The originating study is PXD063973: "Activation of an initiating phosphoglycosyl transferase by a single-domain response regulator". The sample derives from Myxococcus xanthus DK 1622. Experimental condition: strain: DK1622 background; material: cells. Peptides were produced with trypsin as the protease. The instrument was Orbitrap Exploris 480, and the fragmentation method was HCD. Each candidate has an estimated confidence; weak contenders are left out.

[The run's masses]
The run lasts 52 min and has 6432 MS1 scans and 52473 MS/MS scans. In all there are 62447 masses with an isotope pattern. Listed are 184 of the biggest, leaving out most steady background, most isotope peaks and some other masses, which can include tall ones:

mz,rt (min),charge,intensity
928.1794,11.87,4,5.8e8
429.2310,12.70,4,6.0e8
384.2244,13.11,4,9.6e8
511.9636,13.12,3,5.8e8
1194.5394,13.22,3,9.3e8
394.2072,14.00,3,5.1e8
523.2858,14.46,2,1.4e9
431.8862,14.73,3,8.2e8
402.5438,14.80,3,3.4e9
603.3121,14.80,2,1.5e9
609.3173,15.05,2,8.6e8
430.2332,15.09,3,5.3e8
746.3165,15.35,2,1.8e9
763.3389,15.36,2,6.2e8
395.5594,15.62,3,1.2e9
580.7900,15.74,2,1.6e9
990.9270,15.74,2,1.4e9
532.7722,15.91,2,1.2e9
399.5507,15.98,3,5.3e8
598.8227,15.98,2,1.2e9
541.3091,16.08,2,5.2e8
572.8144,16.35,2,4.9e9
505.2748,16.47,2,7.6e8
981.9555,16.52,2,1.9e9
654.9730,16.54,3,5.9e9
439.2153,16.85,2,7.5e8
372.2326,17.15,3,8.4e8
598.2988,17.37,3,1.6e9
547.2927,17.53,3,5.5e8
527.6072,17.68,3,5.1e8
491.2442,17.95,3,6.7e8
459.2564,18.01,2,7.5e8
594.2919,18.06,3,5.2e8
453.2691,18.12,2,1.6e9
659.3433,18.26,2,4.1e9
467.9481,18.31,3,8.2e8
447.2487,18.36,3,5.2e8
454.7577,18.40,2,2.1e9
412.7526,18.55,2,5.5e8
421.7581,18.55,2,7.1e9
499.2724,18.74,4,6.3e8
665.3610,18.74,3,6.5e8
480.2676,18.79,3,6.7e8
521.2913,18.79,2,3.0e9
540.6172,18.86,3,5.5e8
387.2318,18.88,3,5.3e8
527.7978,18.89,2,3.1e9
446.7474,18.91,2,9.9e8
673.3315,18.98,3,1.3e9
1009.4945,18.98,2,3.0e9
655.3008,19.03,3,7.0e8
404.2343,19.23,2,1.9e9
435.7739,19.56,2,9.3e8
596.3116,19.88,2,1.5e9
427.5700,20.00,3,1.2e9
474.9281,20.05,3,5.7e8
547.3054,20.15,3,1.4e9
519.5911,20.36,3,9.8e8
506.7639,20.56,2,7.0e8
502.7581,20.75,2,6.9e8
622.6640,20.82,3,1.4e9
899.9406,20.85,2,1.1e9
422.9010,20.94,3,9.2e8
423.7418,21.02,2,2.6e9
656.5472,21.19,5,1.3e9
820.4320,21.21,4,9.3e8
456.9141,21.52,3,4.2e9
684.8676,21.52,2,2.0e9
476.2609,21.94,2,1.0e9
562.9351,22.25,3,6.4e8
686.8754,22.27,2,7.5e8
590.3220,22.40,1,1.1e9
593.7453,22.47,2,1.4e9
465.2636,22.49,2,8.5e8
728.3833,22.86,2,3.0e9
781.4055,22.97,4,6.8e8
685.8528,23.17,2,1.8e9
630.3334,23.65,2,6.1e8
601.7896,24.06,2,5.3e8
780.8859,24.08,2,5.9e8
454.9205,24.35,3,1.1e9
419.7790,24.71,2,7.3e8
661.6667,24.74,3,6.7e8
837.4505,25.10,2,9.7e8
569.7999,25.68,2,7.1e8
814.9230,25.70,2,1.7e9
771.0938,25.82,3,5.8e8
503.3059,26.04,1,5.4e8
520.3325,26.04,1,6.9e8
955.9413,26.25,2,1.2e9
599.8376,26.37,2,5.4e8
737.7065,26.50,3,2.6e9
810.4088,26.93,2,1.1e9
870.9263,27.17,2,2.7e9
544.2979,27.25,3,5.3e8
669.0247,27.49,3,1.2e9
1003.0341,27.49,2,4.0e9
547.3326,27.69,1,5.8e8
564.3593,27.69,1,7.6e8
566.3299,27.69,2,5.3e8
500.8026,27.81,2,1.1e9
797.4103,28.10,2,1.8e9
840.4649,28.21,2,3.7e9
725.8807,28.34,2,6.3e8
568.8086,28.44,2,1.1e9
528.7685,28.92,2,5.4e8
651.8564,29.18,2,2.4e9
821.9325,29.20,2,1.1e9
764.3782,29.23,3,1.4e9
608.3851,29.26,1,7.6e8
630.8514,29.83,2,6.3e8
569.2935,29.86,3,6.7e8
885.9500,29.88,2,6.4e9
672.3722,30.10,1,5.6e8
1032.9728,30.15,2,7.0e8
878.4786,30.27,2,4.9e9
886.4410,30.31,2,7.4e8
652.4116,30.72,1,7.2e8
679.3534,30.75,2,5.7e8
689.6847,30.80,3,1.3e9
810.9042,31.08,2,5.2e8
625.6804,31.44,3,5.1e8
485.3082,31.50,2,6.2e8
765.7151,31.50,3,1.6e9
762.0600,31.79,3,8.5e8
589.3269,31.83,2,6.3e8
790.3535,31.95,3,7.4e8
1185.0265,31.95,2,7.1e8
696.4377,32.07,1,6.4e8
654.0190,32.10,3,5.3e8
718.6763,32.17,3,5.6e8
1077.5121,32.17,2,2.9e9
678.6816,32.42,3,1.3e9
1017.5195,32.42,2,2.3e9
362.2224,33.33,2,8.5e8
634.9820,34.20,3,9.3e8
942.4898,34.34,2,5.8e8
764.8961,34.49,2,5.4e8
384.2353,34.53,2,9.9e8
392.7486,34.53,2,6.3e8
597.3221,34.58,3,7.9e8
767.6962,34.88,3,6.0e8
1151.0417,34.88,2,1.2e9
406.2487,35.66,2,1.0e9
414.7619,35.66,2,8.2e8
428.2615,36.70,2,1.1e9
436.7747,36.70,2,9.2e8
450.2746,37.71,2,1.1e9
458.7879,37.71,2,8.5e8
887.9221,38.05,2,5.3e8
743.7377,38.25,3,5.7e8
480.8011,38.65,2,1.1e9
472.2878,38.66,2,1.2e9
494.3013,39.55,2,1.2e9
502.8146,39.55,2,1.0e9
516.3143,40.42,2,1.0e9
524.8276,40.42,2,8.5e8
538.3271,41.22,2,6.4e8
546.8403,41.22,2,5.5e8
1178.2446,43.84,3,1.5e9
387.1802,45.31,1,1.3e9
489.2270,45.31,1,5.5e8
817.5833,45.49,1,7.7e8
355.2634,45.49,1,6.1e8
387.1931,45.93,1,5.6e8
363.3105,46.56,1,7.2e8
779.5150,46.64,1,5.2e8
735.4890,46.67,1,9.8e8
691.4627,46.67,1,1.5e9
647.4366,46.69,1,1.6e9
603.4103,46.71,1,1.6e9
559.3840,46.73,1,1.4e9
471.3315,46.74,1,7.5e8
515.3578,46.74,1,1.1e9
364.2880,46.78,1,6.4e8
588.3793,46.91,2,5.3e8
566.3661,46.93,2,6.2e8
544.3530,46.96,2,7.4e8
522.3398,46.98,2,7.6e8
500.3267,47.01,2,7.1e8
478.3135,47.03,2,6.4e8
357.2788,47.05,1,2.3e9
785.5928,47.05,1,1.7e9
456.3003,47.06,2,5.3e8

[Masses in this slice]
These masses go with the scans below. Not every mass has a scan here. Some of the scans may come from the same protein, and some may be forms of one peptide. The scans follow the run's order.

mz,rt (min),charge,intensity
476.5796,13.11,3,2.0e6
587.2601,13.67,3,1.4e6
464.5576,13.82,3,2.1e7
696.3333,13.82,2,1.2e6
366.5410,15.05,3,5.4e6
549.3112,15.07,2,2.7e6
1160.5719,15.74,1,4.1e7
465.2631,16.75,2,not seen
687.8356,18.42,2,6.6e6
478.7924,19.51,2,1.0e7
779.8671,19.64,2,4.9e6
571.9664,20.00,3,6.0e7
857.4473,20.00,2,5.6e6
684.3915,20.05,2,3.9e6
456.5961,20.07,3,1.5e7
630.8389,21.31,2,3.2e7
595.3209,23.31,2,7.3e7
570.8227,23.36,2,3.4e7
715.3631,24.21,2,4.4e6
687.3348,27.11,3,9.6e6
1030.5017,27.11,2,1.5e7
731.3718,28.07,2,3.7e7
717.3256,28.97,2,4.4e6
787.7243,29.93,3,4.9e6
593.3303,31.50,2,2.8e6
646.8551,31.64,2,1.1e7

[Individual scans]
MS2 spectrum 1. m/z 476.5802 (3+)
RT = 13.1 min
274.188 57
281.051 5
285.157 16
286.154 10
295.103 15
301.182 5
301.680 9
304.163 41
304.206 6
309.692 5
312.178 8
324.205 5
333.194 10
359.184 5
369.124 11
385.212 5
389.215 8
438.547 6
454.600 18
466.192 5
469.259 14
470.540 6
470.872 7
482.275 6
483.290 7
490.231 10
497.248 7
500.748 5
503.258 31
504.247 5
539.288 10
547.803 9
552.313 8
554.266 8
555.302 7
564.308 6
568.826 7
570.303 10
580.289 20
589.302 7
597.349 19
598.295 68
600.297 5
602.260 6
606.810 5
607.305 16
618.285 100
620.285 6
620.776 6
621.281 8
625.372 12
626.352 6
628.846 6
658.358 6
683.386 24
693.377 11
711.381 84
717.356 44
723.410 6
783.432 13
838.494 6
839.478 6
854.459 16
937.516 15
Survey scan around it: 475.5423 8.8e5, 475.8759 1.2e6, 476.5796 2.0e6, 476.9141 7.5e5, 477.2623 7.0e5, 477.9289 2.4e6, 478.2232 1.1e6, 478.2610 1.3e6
Annotation:
ion	m/z
y2 +VR	274.188
y3 +D	389.215
y4 +N	503.258
y5 +D	618.285
y6 +V	717.356
y6^2	359.184
b5	497.248
b6 +T	598.295
b7 +L	711.381
b6-H2O	580.289
b7-H2O	693.377
a6	570.303
a7	683.386
Proposed peptide: RPEGGTLVDNDVR [firm]

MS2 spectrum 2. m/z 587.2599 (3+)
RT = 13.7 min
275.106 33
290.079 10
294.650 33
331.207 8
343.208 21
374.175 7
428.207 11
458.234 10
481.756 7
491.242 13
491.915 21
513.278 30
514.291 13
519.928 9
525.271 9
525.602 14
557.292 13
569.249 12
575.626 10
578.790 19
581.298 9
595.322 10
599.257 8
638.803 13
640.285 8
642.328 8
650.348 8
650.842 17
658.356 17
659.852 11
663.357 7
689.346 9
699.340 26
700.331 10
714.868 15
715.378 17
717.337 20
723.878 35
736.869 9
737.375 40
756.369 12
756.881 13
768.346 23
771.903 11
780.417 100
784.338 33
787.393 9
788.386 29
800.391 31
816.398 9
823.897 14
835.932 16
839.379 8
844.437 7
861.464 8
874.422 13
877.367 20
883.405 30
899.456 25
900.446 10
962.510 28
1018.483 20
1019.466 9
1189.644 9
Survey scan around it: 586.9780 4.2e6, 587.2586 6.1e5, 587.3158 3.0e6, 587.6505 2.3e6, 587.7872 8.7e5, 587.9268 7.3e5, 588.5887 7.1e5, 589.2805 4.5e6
Annotation:
ion	m/z
y3 +GVR	331.207
y4 +C[Carbamidomethyl]	491.242
y5^2 +P	294.650
y6 +E	717.337
y7 +C[Carbamidomethyl]	877.367
b5	599.257
b8 +GGA	784.338
b9 +V	883.405
Proposed peptide: FDQAHGGAVC[Carbamidomethyl]EPC[Carbamidomethyl]GVR [good]
Likely co-fragmented peptide: GVGSSESIDPAR, 2+, precursor 587.79. Ions: y3 343.208, y4 458.234, y6 658.356, y7 787.393, y8 874.422, y10 1018.483

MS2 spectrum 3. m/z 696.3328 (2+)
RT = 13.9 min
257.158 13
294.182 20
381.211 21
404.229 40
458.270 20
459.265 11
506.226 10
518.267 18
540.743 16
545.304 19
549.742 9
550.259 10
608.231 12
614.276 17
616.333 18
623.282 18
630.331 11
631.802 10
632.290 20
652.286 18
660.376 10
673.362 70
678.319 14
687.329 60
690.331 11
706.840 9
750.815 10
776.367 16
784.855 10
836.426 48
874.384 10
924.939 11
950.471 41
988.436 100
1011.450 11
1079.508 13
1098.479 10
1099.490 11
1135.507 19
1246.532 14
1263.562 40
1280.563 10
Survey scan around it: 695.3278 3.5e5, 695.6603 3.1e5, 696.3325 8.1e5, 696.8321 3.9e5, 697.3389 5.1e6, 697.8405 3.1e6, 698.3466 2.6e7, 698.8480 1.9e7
Annotation:
ion	m/z
y2 +FK	294.182
y3 +S	381.211
y4 +H	518.267
y6 +EE	776.367
y8 +PD	988.436
y9 +F	1135.507
y11 +GA	1263.562
y11^2	632.290
b3 +KGA	257.158
b4 +F	404.229
b8	874.384
b9 +H	1011.450
b9^2	506.226
b10 +S	1098.479
b10^2	549.742
b11^2 +F	623.282
y11-NH3	1246.532
b10-H2O^2	540.743
b11-H2O^2	614.276
prec-H2O^2	687.329
PDEEH internal	608.231
b10 iso1	1099.490
Proposed peptide: KGAFPDEEHSFK [firm]

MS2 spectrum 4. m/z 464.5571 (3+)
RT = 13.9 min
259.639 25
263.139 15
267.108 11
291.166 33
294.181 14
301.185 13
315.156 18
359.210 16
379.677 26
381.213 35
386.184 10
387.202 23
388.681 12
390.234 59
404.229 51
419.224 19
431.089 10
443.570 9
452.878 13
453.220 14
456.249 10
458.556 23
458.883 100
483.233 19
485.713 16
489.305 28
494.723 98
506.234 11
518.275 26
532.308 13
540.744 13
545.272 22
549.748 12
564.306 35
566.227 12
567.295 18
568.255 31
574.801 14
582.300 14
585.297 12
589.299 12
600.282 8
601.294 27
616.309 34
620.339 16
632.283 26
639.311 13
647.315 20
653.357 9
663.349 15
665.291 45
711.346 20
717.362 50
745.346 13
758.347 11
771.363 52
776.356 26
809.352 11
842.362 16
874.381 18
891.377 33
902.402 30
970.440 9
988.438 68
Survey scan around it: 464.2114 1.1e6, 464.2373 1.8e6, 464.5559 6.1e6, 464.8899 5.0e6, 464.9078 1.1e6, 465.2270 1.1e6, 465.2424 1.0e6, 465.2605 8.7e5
Same neutral mass as scan 3, in a different charge state and at about the same time. Shared peaks include that scan's b9^2, b10^2, y2, y3, y4, y6, y8 and y11^2.
Annotation:
ion	m/z
y2 +FK	294.181
y3 +S	381.213
y4 +H	518.275
y4^2	259.639
y5 +E	647.315
y6 +E	776.356
y6^2	388.681
y7 +D	891.377
y8 +P	988.438
y8^2	494.723
y9^2 +F	568.255
y11^2 +GA	632.283
b4	404.229
b6 +PD	616.309
b7 +E	745.346
b9^2 +EH	506.234
b10^2 +S	549.748
y5-H2O^2	315.156
y6-H2O	758.347
y6-H2O^2	379.677
y8-H2O^2	485.713
b4-NH3	387.202
b10-H2O^2	540.744
prec-H2O^3	458.556
prec-NH3^3	458.883
EH internal	267.108
Proposed peptide: KGAFPDEEHSFK [firm]
Likely co-fragmented peptide: LERGEADMVVGSK, 3+, precursor 464.24. Ions: y3 291.166, y4 390.234, y5 489.305, b5 585.297, y6 620.339, b7 771.363, b8 902.402

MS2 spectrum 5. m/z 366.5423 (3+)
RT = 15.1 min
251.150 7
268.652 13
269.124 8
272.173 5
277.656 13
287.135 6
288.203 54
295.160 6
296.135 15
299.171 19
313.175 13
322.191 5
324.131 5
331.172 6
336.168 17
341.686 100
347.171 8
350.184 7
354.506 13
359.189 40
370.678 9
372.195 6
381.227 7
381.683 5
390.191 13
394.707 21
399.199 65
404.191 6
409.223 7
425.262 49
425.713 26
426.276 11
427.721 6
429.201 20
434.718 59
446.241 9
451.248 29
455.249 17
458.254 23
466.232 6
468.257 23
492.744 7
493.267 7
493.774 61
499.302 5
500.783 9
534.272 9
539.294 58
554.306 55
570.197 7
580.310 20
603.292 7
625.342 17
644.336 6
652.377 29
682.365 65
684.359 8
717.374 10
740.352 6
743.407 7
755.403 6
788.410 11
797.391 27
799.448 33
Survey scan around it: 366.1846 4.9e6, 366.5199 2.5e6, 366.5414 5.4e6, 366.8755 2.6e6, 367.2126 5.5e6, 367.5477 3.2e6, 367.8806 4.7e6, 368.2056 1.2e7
Annotation:
ion	m/z
y3 +HPK	381.227
y4 +S	468.257
y5 +A	539.294
y6 +L	652.377
y7 +F	799.448
b3 +VAQ	299.171
b4 +F	446.241
y8-H2O^2	455.249
Proposed peptide: VAQFLASHPK [firm]
Likely co-fragmented peptide: DLADGAEHLR, 3+, precursor 366.18. Ions: y2 288.203, y3 425.262, y4 554.306, y5 625.342, y6 682.365, y7 797.391

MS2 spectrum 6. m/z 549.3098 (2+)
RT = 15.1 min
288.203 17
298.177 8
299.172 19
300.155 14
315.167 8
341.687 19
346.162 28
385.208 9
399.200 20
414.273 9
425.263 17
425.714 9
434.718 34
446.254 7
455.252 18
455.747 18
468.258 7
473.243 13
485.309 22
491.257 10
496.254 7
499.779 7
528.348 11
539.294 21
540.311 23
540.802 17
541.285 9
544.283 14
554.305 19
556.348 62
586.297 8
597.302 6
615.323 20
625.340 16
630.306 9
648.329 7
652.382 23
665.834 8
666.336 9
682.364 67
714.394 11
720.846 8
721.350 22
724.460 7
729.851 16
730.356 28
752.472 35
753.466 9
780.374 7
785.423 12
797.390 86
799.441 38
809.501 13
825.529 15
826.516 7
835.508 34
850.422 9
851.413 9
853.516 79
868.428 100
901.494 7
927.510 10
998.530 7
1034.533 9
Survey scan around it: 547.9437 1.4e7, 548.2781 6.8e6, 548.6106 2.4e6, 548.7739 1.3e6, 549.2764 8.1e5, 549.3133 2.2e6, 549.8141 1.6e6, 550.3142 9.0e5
The same neutral mass as scan 5, in a different charge state and at about the same time. Recurring here: that scan's b3, y4, y5, y6 and y7.
Annotation:
ion	m/z
y4	468.258
y5 +A	539.294
y6 +L	652.382
y7 +F	799.441
y8 +Q	927.510
y9 +A	998.530
y9^2	499.779
b3 +VAQ	299.172
y8-H2O^2	455.252
y8-NH3^2	455.747
y9-NH3^2	491.257
prec-H2O^2	540.311
prec-NH3^2	540.802
Proposed peptide: VAQFLASHPK [firm]
Likely co-fragmented peptide: DLADGAEHLR, 2+, precursor 548.77. Ions: y2 288.203, b3 300.155, y3 425.263, y4 554.305, y5 625.340, y6 682.364, y7 797.390, y8 868.428

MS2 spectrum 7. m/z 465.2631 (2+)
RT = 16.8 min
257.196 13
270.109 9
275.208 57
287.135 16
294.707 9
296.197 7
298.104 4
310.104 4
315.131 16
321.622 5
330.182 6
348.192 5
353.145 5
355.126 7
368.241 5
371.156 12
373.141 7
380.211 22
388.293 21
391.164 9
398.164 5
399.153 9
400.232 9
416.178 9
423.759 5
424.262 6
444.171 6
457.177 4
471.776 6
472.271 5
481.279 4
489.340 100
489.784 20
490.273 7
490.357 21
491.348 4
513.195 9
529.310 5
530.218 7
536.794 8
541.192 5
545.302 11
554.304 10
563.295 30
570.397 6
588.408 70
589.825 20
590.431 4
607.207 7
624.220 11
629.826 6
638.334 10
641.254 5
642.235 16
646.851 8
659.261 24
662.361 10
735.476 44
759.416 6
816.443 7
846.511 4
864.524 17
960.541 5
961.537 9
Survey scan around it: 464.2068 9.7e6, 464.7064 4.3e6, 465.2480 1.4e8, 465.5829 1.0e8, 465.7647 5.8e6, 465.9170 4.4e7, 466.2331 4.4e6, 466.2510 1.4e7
Annotation:
ion	m/z
y4	400.232
y5 +Y	563.295
y6 +V	662.361
y7 +P	759.416
y7^2	380.211
y8 +G	816.443
Proposed peptide: LGPVYGRPA [good]
Likely co-fragmented peptide: TNAENEFVTIKK, 3+, precursor 465.25. Ions: y2 275.208, b3 287.135, y3 388.293, b4 416.178, y4 489.340, b5 530.218, y5 588.408, b6 659.261, y6 735.476, y7 864.524

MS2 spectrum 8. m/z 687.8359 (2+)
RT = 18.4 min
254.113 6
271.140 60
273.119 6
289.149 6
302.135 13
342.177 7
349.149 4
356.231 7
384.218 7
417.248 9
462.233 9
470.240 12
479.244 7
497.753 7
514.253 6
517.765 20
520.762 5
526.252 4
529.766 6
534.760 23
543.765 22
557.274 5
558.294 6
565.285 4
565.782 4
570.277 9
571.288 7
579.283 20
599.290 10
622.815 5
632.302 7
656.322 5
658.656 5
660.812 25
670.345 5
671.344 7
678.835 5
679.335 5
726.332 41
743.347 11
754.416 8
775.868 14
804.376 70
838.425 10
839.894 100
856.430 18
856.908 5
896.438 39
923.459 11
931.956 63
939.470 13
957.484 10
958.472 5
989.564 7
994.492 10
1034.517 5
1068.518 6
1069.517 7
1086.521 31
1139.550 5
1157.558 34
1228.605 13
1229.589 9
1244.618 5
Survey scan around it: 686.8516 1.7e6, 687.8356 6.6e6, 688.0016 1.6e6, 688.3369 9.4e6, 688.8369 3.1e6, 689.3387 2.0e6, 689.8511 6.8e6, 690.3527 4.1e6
Annotation:
ion	m/z
y4	289.149
b3 +YAN	349.149
b4 +L	462.233
b5 +H	599.290
b6 +G	656.322
b7 +S	743.347
b8 +I	856.430
b9 +T	957.484
b9^2	479.244
b10 +E	1086.521
b10^2	543.765
b11 +A	1157.558
b11^2	579.283
b12 +A	1228.605
y4-H2O	271.140
b8-H2O	838.425
b9-H2O	939.470
b9-H2O^2	470.240
b10-H2O	1068.518
b10-H2O^2	534.760
b11-H2O	1139.550
b11-H2O^2	570.277
prec-H2O^2	678.835
TEA internal	302.135
prec-H2O^2 iso1	679.335
b10-H2O iso1	1069.517
Proposed peptide: YANLHGSITEAAGA [firm]

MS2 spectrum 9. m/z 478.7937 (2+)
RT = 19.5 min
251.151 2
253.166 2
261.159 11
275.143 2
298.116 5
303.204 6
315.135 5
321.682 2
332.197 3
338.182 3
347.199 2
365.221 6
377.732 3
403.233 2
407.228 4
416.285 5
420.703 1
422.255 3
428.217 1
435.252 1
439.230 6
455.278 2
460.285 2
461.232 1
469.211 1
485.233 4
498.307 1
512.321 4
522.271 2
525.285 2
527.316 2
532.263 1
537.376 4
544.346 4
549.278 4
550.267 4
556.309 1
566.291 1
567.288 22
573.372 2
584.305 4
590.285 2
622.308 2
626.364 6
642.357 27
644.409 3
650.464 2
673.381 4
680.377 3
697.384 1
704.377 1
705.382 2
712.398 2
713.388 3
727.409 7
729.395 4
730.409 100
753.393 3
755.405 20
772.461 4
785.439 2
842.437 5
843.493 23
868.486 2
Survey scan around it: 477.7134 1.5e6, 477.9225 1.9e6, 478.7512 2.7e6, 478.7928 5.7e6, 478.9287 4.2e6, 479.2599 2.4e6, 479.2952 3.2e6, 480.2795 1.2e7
Annotation:
ion	m/z
y3 +ATR	347.199
y4 +L	460.285
y5 +I	573.372
y6 +A	644.409
y7 +Q	772.461
y8 +A	843.493
y8^2	422.255
y7-H2O^2	377.732
Proposed peptide: LAQAILATR [fair]

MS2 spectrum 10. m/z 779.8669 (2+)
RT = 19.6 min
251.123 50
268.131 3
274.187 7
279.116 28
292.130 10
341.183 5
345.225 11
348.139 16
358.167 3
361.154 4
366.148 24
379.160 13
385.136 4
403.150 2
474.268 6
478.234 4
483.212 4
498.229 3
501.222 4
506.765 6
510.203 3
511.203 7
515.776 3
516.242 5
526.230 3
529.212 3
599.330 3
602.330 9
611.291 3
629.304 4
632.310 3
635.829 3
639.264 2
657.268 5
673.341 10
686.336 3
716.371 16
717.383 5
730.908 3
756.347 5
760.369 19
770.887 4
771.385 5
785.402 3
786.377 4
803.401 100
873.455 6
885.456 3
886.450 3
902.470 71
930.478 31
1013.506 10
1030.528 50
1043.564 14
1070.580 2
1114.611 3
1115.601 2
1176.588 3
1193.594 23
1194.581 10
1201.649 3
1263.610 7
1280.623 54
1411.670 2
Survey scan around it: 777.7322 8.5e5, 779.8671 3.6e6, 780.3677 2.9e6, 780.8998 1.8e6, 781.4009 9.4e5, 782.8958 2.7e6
Annotation:
ion	m/z
y2 +VR	274.187
y3 +A	345.225
y4 +E	474.268
y5 +Q	602.330
y6 +N	716.371
y7 +S	803.401
y8 +V	902.470
y9 +Q	1030.528
y10 +Y	1193.594
y11 +S	1280.623
y12 +M	1411.670
b2 +FM	279.116
b3 +S	366.148
b4 +Y	529.212
b5 +Q	657.268
y7-NH3	786.377
y9-NH3	1013.506
y9-H2O^2	506.765
b3-H2O	348.139
b4-H2O	511.203
b5-H2O	639.264
a2	251.123
YQ internal	292.130
SYQ internal	379.160
MSYQ internal	510.203
Proposed peptide: FMSYQVSNQEAVR [firm]

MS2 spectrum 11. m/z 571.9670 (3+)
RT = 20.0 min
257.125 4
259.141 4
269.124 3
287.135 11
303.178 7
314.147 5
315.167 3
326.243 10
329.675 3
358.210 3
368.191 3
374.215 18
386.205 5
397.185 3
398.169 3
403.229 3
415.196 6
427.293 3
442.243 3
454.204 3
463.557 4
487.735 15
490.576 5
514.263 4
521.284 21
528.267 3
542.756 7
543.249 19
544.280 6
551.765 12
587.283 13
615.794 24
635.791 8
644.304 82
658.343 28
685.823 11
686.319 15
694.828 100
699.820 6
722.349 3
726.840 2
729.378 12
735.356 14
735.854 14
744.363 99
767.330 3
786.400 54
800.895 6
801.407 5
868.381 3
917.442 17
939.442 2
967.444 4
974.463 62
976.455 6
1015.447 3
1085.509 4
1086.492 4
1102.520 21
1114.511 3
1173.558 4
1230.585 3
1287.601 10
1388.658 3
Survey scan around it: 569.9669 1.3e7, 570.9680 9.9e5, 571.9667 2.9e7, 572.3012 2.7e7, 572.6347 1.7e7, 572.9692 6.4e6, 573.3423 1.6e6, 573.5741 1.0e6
Annotation:
ion	m/z
y2 +QR	303.178
y3 +A	374.215
y4 +F	521.284
y5 +H	658.343
y5^2	329.675
y6 +A	729.378
y7 +G	786.400
y8 +M	917.442
y9 +G	974.463
y9^2	487.735
y10 +Q	1102.520
y10^2	551.765
y11 +A	1173.558
y11^2	587.283
y12 +G	1230.585
y12^2	615.794
y13 +G	1287.601
y13^2	644.304
y14 +T	1388.658
y14^2	694.828
y14^3	463.557
y15^2 +V	744.363
b3 +IIV	326.243
b4 +T	427.293
y10-NH3^2	543.249
y13-NH3^2	635.791
y14-H2O^2	685.823
y14-NH3^2	686.319
y15-H2O^2	735.356
y15-NH3^2	735.854
GAQ internal	257.125
TGGA internal	287.135
GGAQ internal	314.147
VTGG internal	315.167
Proposed peptide: IIVTGGAQGMGAHFAQR [firm]

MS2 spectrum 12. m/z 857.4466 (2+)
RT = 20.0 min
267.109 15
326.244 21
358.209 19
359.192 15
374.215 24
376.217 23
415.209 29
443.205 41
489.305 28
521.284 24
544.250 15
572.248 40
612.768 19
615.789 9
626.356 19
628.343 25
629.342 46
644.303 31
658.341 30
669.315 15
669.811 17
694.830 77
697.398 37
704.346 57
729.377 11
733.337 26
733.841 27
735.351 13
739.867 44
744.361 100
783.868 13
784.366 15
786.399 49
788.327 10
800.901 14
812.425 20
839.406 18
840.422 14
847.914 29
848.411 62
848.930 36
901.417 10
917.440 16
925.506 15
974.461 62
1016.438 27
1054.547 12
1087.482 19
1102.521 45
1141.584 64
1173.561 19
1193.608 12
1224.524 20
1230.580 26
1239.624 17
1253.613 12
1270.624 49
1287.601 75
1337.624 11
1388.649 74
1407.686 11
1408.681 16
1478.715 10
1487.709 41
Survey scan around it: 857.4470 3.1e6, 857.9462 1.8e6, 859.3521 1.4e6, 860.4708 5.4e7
The same neutral mass as scan 11, at another charge and at about the same time. Shared peaks include scan 11's y11, y12, y12^2, y13, y13^2, y14, y14^2 and y15^2.
Annotation:
ion	m/z
y3 +AQR	374.215
y4 +F	521.284
y5 +H	658.341
y6 +A	729.377
y7 +G	786.399
y8 +M	917.440
y9 +G	974.461
y10 +Q	1102.521
y11 +A	1173.561
y12 +G	1230.580
y12^2	615.789
y13 +G	1287.601
y13^2	644.303
y14 +T	1388.649
y14^2	694.830
y15 +V	1487.709
y15^2	744.361
y16^2 +I	800.901
b3 +IIV	326.244
b13	1193.608
y15-H2O^2	735.351
prec-NH3^2	848.930
Proposed peptide: IIVTGGAQGMGAHFAQR [firm]

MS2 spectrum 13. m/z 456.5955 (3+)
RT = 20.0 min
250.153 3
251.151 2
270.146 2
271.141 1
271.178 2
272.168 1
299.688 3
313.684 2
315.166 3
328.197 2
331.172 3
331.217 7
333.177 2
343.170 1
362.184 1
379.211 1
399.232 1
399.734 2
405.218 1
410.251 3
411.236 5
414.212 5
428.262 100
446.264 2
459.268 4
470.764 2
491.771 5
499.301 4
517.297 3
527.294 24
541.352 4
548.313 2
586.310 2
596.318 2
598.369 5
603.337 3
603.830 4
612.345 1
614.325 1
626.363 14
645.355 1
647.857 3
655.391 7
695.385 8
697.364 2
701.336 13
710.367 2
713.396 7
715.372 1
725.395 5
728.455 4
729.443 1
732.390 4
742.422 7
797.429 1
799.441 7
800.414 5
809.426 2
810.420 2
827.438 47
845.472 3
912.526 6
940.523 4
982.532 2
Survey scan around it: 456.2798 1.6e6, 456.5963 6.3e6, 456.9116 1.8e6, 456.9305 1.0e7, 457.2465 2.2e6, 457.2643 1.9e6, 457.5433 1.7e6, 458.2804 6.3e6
Annotation:
ion	m/z
y4	428.262
y5 +I	541.352
y5^2	271.178
y6 +N	655.391
y6^2	328.197
y7 +S	742.422
b3 +ARD	343.170
b4 +A	414.212
b5 +L	527.294
b6 +V	626.363
b6^2	313.684
b7 +S	713.396
b8 +N	827.438
b9 +I	940.523
b9^2	470.764
y4-H2O	410.251
y4-NH3	411.236
y7-NH3	725.395
b7-H2O	695.385
b8-H2O	809.426
b8-NH3	810.420
b8-H2O^2	405.218
a5	499.301
a6	598.369
a8	799.441
a9	912.526
SNI internal	315.166
Proposed peptide: ARDALVSNIPVGR [firm]

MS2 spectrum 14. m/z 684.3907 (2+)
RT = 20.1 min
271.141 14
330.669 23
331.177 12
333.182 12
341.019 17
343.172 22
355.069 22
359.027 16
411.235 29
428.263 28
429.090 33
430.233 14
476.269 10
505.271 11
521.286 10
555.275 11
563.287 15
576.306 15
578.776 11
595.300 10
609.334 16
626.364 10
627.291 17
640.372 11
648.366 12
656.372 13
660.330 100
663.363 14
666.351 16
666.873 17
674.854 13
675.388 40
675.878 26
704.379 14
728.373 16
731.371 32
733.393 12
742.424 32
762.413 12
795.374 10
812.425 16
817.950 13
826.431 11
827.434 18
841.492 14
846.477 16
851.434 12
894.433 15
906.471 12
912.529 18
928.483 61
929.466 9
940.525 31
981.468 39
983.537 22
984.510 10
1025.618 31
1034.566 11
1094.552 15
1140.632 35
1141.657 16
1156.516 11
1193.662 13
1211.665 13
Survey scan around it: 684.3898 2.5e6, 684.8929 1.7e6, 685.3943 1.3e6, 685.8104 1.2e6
The same neutral mass as scan 13, in a different charge state and at about the same time. Recurring here: that scan's b3, b6, b8, b9, y4 and y7.
Annotation:
ion	m/z
y4	428.263
y7 +SNI	742.424
y8 +V	841.492
y10 +AL	1025.618
y11 +D	1140.632
b3 +ARD	343.172
b6 +ALV	626.364
b8 +SN	827.434
b9 +I	940.525
b12 +PVG	1193.662
y4-NH3	411.235
y12-NH3^2	640.372
b6-NH3	609.334
a9	912.529
prec-H2O^2	675.388
prec-NH3^2	675.878
Proposed peptide: ARDALVSNIPVGR [firm]
Likely co-fragmented peptide: VPPPKNEPVLSYAPGTTER, 3+, precursor 684.70. Ions: y6 660.330, y7 731.371, b7 762.413, y8 894.433, y9 981.468, y10 1094.552

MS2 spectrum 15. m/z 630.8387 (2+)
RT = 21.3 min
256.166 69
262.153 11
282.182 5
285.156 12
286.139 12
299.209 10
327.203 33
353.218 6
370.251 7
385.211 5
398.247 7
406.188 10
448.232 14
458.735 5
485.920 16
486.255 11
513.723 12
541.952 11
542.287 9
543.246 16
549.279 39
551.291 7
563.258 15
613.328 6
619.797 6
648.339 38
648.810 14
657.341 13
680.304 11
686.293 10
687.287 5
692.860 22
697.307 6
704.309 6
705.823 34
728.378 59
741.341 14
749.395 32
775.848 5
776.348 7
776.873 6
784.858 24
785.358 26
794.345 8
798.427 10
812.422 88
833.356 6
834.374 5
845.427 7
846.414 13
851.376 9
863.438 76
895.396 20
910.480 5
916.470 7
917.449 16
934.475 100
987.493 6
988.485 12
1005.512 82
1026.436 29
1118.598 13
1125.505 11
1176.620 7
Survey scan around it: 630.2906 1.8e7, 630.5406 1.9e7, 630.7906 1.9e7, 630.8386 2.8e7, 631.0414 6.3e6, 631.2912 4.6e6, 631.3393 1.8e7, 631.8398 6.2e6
Annotation:
ion	m/z
y2 +SR	262.153
y3 +W	448.232
y4 +T	549.279
y6 +TV	749.395
y7 +N	863.438
y8 +A	934.475
y9 +A	1005.512
y10 +L	1118.598
b3 +AAL	256.166
b4 +A	327.203
b7 +ANT	613.328
y7-H2O	845.427
y7-NH3	846.414
y8-H2O	916.470
y8-NH3	917.449
y8-H2O^2	458.735
y9-NH3	988.485
y10-NH3^2	551.291
a4	299.209
Proposed peptide: AALAANTVTWSR [firm]
Likely co-fragmented peptide: LAGGC[Carbamidomethyl]SASFVSANGLVMTNHHC[Carbamidomethyl]AR, 4+, precursor 630.05. Ions: y3 406.188, y4 543.246, y5 680.304, b8 704.309, y6 794.345, b9 851.376, y7 895.396, y8 1026.436, y9 1125.505

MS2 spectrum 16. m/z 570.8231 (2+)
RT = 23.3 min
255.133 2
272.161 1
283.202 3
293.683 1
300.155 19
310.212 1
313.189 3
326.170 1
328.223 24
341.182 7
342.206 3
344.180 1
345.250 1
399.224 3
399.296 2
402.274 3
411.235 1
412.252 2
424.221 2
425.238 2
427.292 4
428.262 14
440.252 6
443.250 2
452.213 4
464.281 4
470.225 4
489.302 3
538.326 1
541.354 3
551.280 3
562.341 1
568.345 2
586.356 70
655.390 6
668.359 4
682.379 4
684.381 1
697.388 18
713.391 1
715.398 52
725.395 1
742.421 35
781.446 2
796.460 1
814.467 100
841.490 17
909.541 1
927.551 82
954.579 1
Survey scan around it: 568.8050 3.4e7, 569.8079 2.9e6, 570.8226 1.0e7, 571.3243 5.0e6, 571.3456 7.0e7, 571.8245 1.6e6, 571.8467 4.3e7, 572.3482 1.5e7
Against scan 13, this peptide measures about 227.13 Da lighter. The peaks in common include scan 13's y4, y6 and y7. Moved by the same mass: that scan's b5 to 300.155 (b3 here), b6 to 399.224 (b4 here).
Annotation:
ion	m/z
y4	428.262
y6 +NI	655.390
y7 +S	742.421
y8 +V	841.490
y9 +L	954.579
b3 +DAL	300.155
b4 +V	399.224
y4-NH3	411.235
y7-NH3	725.395
a3	272.161
Proposed peptide: DALVSNIPVGR [firm]
Likely co-fragmented peptide: TLIVEPSGVVK, 2+, precursor 571.35. Ions: b3 328.223, y3 345.250, y4 402.274, b4 427.292, y5 489.302, y6 586.356, y7 715.398, y8 814.467, y9 927.551

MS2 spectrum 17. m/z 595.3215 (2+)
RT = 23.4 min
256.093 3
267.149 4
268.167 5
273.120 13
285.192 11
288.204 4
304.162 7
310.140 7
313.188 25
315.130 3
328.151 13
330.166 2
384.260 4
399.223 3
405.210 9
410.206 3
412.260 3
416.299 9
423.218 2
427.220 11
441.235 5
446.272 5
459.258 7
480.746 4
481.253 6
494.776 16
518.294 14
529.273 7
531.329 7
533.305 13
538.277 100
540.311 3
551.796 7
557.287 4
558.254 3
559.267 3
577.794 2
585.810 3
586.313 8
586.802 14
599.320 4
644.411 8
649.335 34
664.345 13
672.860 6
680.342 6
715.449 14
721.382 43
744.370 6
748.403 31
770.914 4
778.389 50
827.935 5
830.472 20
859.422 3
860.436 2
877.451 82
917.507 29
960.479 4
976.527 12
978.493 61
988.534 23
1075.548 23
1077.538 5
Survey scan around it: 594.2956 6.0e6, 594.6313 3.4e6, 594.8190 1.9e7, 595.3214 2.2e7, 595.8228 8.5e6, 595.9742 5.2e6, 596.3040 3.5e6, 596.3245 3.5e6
Annotation:
ion	m/z
y4	446.272
y5 +S	533.305
y6 +M	664.345
y7 +N	778.389
y8 +V	877.451
y9 +V	976.527
b4	313.188
b5 +V	412.260
b8 +NMS	744.370
y8-NH3	860.436
a4	285.192
a5	384.260
prec-H2O^2	586.313
Proposed peptide: GGVVVNMSSIAR [firm]
Likely co-fragmented peptide: IPTEVMLTER, 2+, precursor 594.82. Ions: y2 304.162, y3 405.210, b4 441.235, y4 518.294, y5 649.335, y6 748.403, y8 978.493, y9 1075.548

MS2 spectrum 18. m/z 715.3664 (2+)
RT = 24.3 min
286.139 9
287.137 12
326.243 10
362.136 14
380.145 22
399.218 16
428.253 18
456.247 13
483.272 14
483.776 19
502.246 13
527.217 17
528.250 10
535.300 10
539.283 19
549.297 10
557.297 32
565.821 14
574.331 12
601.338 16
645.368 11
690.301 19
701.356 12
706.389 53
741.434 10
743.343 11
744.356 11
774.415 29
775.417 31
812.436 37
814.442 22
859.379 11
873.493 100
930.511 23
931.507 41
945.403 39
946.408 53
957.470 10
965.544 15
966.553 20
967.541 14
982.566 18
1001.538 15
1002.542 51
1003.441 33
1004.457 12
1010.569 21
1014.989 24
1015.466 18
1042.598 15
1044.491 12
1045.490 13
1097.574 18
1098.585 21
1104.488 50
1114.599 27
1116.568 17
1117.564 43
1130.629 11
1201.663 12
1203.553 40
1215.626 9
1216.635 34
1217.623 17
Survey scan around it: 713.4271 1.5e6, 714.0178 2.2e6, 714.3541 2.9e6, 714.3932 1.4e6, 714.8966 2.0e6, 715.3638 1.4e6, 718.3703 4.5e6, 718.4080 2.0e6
Compared with scan 12, this peptide measures about 284.16 Da lighter. Recurring here: that scan's b3. Moved by the same mass: scan 12's y7 to 502.246 (y5 here), y9 to 690.301 (y7 here), y12 to 946.408 (y10 here), y13 to 1003.441 (y11 here), y14 to 1104.488 (y12 here).
Annotation:
ion	m/z
y5	502.246
y7 +GM	690.301
y10 +GAQ	946.408
y11 +G	1003.441
y12 +T	1104.488
y13 +V	1203.553
b3 +IIV	326.243
Proposed peptide: IIVTGGAQGMGAHFA [good]

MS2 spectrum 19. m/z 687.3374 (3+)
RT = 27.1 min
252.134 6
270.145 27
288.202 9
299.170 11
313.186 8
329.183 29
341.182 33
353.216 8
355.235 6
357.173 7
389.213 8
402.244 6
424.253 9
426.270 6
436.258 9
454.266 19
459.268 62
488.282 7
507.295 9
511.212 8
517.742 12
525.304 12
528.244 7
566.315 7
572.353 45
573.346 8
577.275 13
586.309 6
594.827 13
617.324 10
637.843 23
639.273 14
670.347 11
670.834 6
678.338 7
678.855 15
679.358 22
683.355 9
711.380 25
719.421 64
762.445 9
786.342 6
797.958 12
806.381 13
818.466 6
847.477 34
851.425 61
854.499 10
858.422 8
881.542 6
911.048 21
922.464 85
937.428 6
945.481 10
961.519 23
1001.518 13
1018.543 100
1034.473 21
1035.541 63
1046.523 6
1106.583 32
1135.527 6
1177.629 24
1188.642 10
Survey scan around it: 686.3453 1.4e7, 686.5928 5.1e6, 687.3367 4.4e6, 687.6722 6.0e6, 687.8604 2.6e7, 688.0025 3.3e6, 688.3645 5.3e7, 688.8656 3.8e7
Annotation:
ion	m/z
y3 +NQK	389.213
y5 +GM	577.275
y7 +TQ	806.381
y8 +M	937.428
y9 +P	1034.473
y9^2	517.742
y10 +T	1135.527
b8	683.355
Proposed peptide: VGAVAPGMIETPMTQGMNQK [good]

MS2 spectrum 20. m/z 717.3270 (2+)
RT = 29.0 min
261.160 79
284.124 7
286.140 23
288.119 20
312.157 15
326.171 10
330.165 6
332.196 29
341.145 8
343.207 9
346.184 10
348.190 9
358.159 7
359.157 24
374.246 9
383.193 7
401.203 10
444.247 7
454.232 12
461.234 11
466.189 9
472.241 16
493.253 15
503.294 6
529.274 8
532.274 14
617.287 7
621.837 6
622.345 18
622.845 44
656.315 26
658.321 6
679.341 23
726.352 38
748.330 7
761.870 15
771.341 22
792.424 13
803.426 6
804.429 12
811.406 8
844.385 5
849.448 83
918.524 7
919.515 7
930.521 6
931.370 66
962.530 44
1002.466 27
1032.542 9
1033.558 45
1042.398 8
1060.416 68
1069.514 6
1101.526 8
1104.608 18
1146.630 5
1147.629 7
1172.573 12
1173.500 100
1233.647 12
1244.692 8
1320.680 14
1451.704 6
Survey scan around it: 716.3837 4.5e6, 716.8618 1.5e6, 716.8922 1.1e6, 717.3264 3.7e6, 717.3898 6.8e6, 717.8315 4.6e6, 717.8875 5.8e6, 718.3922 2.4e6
Annotation:
ion	m/z
y3 +NGR	346.184
y4 +F	493.253
y5 +Y	656.315
y6 +D	771.341
y7 +C[Carbamidomethyl]	931.370
y7^2	466.189
y8 +E	1060.416
y9 +L	1173.500
b2 +FI	261.160
b3 +L	374.246
b4 +E	503.294
y8-H2O	1042.398
Proposed peptide: FILEC[Carbamidomethyl]DYFNGR [firm]
Likely co-fragmented peptide: ISEAALGLFAEGQK, 2+, precursor 717.39. Ions: b3 330.165, y3 332.196, b4 401.203, y4 461.234, b5 472.241, y5 532.274, y6 679.341, y7 792.424, y8 849.448, y9 962.530, y11 1104.608, y12 1233.647, y13 1320.680

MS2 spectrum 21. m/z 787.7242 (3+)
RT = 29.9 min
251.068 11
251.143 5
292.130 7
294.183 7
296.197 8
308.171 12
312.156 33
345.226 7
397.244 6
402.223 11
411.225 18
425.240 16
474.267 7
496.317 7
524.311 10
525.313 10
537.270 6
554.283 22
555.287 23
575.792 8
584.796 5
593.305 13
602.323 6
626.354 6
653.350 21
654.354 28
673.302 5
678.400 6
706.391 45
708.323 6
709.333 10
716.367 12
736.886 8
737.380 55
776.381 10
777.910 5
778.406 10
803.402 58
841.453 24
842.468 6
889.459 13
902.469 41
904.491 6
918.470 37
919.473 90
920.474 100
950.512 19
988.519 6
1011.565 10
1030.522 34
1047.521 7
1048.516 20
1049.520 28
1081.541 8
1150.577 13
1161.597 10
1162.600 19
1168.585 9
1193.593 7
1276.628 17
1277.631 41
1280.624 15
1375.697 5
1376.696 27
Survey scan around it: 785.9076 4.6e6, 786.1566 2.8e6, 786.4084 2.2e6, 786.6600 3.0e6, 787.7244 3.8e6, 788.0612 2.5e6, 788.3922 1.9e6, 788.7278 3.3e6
Against scan 10, the neutral mass is about 802.43 Da heavier. Shared peaks include that scan's y4, y5, y6, y7, y8, y9, y10 and y11. Shifted by that mass: that scan's b2 to 1081.541 (b10 here), b3 to 1168.585 (b11 here).
Annotation:
ion	m/z
y3 +AVR	345.226
y4 +E	474.267
y5 +Q	602.323
y6 +N	716.367
y7 +S	803.402
y8 +V	902.469
y9 +Q	1030.522
y10 +Y	1193.593
y11 +S	1280.624
b3 +AHV	308.171
b6 +VAD	593.305
b7 +L	706.391
b8^2 +P	402.223
b9 +F	950.512
b10 +M	1081.541
b11 +S	1168.585
b11^2	584.796
b11-H2O	1150.577
b11-H2O^2	575.792
Proposed peptide: AHVVADLPFMSYQVSNQEAVR [firm]

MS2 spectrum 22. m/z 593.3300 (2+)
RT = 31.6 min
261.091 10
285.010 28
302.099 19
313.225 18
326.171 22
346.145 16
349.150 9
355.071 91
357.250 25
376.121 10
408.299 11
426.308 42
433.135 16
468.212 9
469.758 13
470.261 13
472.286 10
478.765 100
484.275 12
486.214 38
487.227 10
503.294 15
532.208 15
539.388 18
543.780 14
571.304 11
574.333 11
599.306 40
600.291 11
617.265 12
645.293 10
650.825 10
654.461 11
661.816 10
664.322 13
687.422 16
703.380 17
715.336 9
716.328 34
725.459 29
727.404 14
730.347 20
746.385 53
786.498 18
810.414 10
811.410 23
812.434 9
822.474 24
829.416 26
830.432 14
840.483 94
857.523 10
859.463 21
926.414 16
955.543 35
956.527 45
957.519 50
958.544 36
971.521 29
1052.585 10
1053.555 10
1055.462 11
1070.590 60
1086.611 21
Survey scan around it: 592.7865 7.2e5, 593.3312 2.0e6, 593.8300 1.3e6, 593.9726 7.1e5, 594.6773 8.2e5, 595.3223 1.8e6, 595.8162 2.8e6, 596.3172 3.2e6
Annotation:
ion	m/z
y3 +PLK	357.250
y6 +ALI	654.461
b4	532.208
b6 +AL	716.328
b7 +I	829.416
b7-H2O	811.410
Proposed peptide: ELC[Carbamidomethyl]EALIPLK [good]

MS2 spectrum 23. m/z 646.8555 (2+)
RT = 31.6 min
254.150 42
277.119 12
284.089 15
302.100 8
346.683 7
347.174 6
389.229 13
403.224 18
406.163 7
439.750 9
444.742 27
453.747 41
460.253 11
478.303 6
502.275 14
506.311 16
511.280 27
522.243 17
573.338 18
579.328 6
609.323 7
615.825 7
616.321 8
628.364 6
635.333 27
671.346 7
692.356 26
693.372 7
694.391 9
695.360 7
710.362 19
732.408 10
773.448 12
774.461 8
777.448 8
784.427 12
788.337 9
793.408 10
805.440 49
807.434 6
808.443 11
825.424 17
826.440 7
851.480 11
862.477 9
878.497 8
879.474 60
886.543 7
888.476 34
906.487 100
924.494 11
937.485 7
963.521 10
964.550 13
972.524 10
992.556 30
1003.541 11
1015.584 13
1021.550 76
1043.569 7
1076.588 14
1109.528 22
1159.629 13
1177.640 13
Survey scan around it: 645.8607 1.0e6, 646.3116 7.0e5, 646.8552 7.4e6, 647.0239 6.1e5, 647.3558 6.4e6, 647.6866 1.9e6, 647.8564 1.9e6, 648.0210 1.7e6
Annotation:
ion	m/z
y7	694.391
y8 +M	825.424
y9 +V	924.494
y10 +P	1021.550
y10^2	511.280
b8	793.408
b9 +L	906.487
b9^2	453.747
b10 +G	963.521
b11 +L	1076.588
b12 +T	1177.640
y8-H2O	807.434
y10-H2O	1003.541
y10-H2O^2	502.275
b3-H2O	254.150
b9-H2O	888.476
b9-H2O^2	444.742
b12-H2O	1159.629
a9	878.497
PVMGHL internal	635.333
Proposed peptide: ASIPVMGHLGLTP [firm]

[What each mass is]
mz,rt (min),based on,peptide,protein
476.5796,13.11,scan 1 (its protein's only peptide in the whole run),RPEGGTLVDNDVR,Acyl-CoA dehydrogenase family protein (Q1DE63) (rests on one peptide)
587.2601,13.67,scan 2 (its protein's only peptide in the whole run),FDQAHGGAVC[Carbamidomethyl]EPC[Carbamidomethyl]GVR,recO (rests on one peptide)
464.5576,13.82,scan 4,KGAFPDEEHSFK,panB
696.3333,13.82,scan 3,KGAFPDEEHSFK,panB
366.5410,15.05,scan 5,VAQFLASHPK,Cys/Met metabolism PLP-dependent enzyme (Q1DAQ9)
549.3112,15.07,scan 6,VAQFLASHPK,Cys/Met metabolism PLP-dependent enzyme (Q1DAQ9)
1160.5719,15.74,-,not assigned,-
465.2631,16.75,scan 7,LGPVYGRPA,panB
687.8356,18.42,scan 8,YANLHGSITEAAGA,panB
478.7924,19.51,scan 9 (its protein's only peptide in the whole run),LAQAILATR (uncertain),"non-specific serine/threonine protein kinase (Q1D1Z4), if the peptide is right (rests on one peptide)"
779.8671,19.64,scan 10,FMSYQVSNQEAVR,panB
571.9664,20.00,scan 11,IIVTGGAQGMGAHFAQR,"Oxidoreductase, short chain dehydrogenase/reductase family (Q1DFT0)"
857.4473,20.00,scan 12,IIVTGGAQGMGAHFAQR,"Oxidoreductase, short chain dehydrogenase/reductase family (Q1DFT0)"
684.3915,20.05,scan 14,ARDALVSNIPVGR,"Oxidoreductase, short chain dehydrogenase/reductase family (Q1DFT0)"
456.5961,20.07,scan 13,ARDALVSNIPVGR,"Oxidoreductase, short chain dehydrogenase/reductase family (Q1DFT0)"
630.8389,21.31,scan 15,AALAANTVTWSR,"Oxidoreductase, short chain dehydrogenase/reductase family (Q1DFT0)"
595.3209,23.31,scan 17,GGVVVNMSSIAR,"Oxidoreductase, short chain dehydrogenase/reductase family (Q1DFT0)"
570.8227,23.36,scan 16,DALVSNIPVGR,"Oxidoreductase, short chain dehydrogenase/reductase family (Q1DFT0)"
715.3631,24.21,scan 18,IIVTGGAQGMGAHFA,"Oxidoreductase, short chain dehydrogenase/reductase family (Q1DFT0)"
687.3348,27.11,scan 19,VGAVAPGMIETPMTQGMNQK,"Oxidoreductase, short chain dehydrogenase/reductase family (Q1DFT0)"
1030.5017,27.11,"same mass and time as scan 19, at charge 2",VGAVAPGMIETPMTQGMNQK,"Oxidoreductase, short chain dehydrogenase/reductase family (Q1DFT0)"
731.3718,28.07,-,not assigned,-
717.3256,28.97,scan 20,FILEC[Carbamidomethyl]DYFNGR,"Oxidoreductase, short chain dehydrogenase/reductase family (Q1DFT0)"
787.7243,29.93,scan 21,AHVVADLPFMSYQVSNQEAVR,panB
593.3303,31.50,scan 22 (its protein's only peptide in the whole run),ELC[Carbamidomethyl]EALIPLK,Radical SAM domain protein (Q1D3R1) (rests on one peptide)
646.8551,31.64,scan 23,ASIPVMGHLGLTP,panB

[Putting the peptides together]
- Scans 3, 4, 7, 8, 10, 21 and 23: 6 peptides of 3-methyl-2-oxobutanoate hydroxymethyltransferase (panB, Q1DAN9). These scans cover residues 80-100, 132-144, 236-249, 256-267 and 297-305 of its 305 residues.
- Scans 11, 12, 13, 14, 15, 16, 17, 18, 19 and 20: 8 peptides of Oxidoreductase, short chain dehydrogenase/reductase family (MXAN_0211, Q1DFT0). These scans cover residues 8-24, 138-149, 163-174, 183-215 and 228-238 of its 248 residues.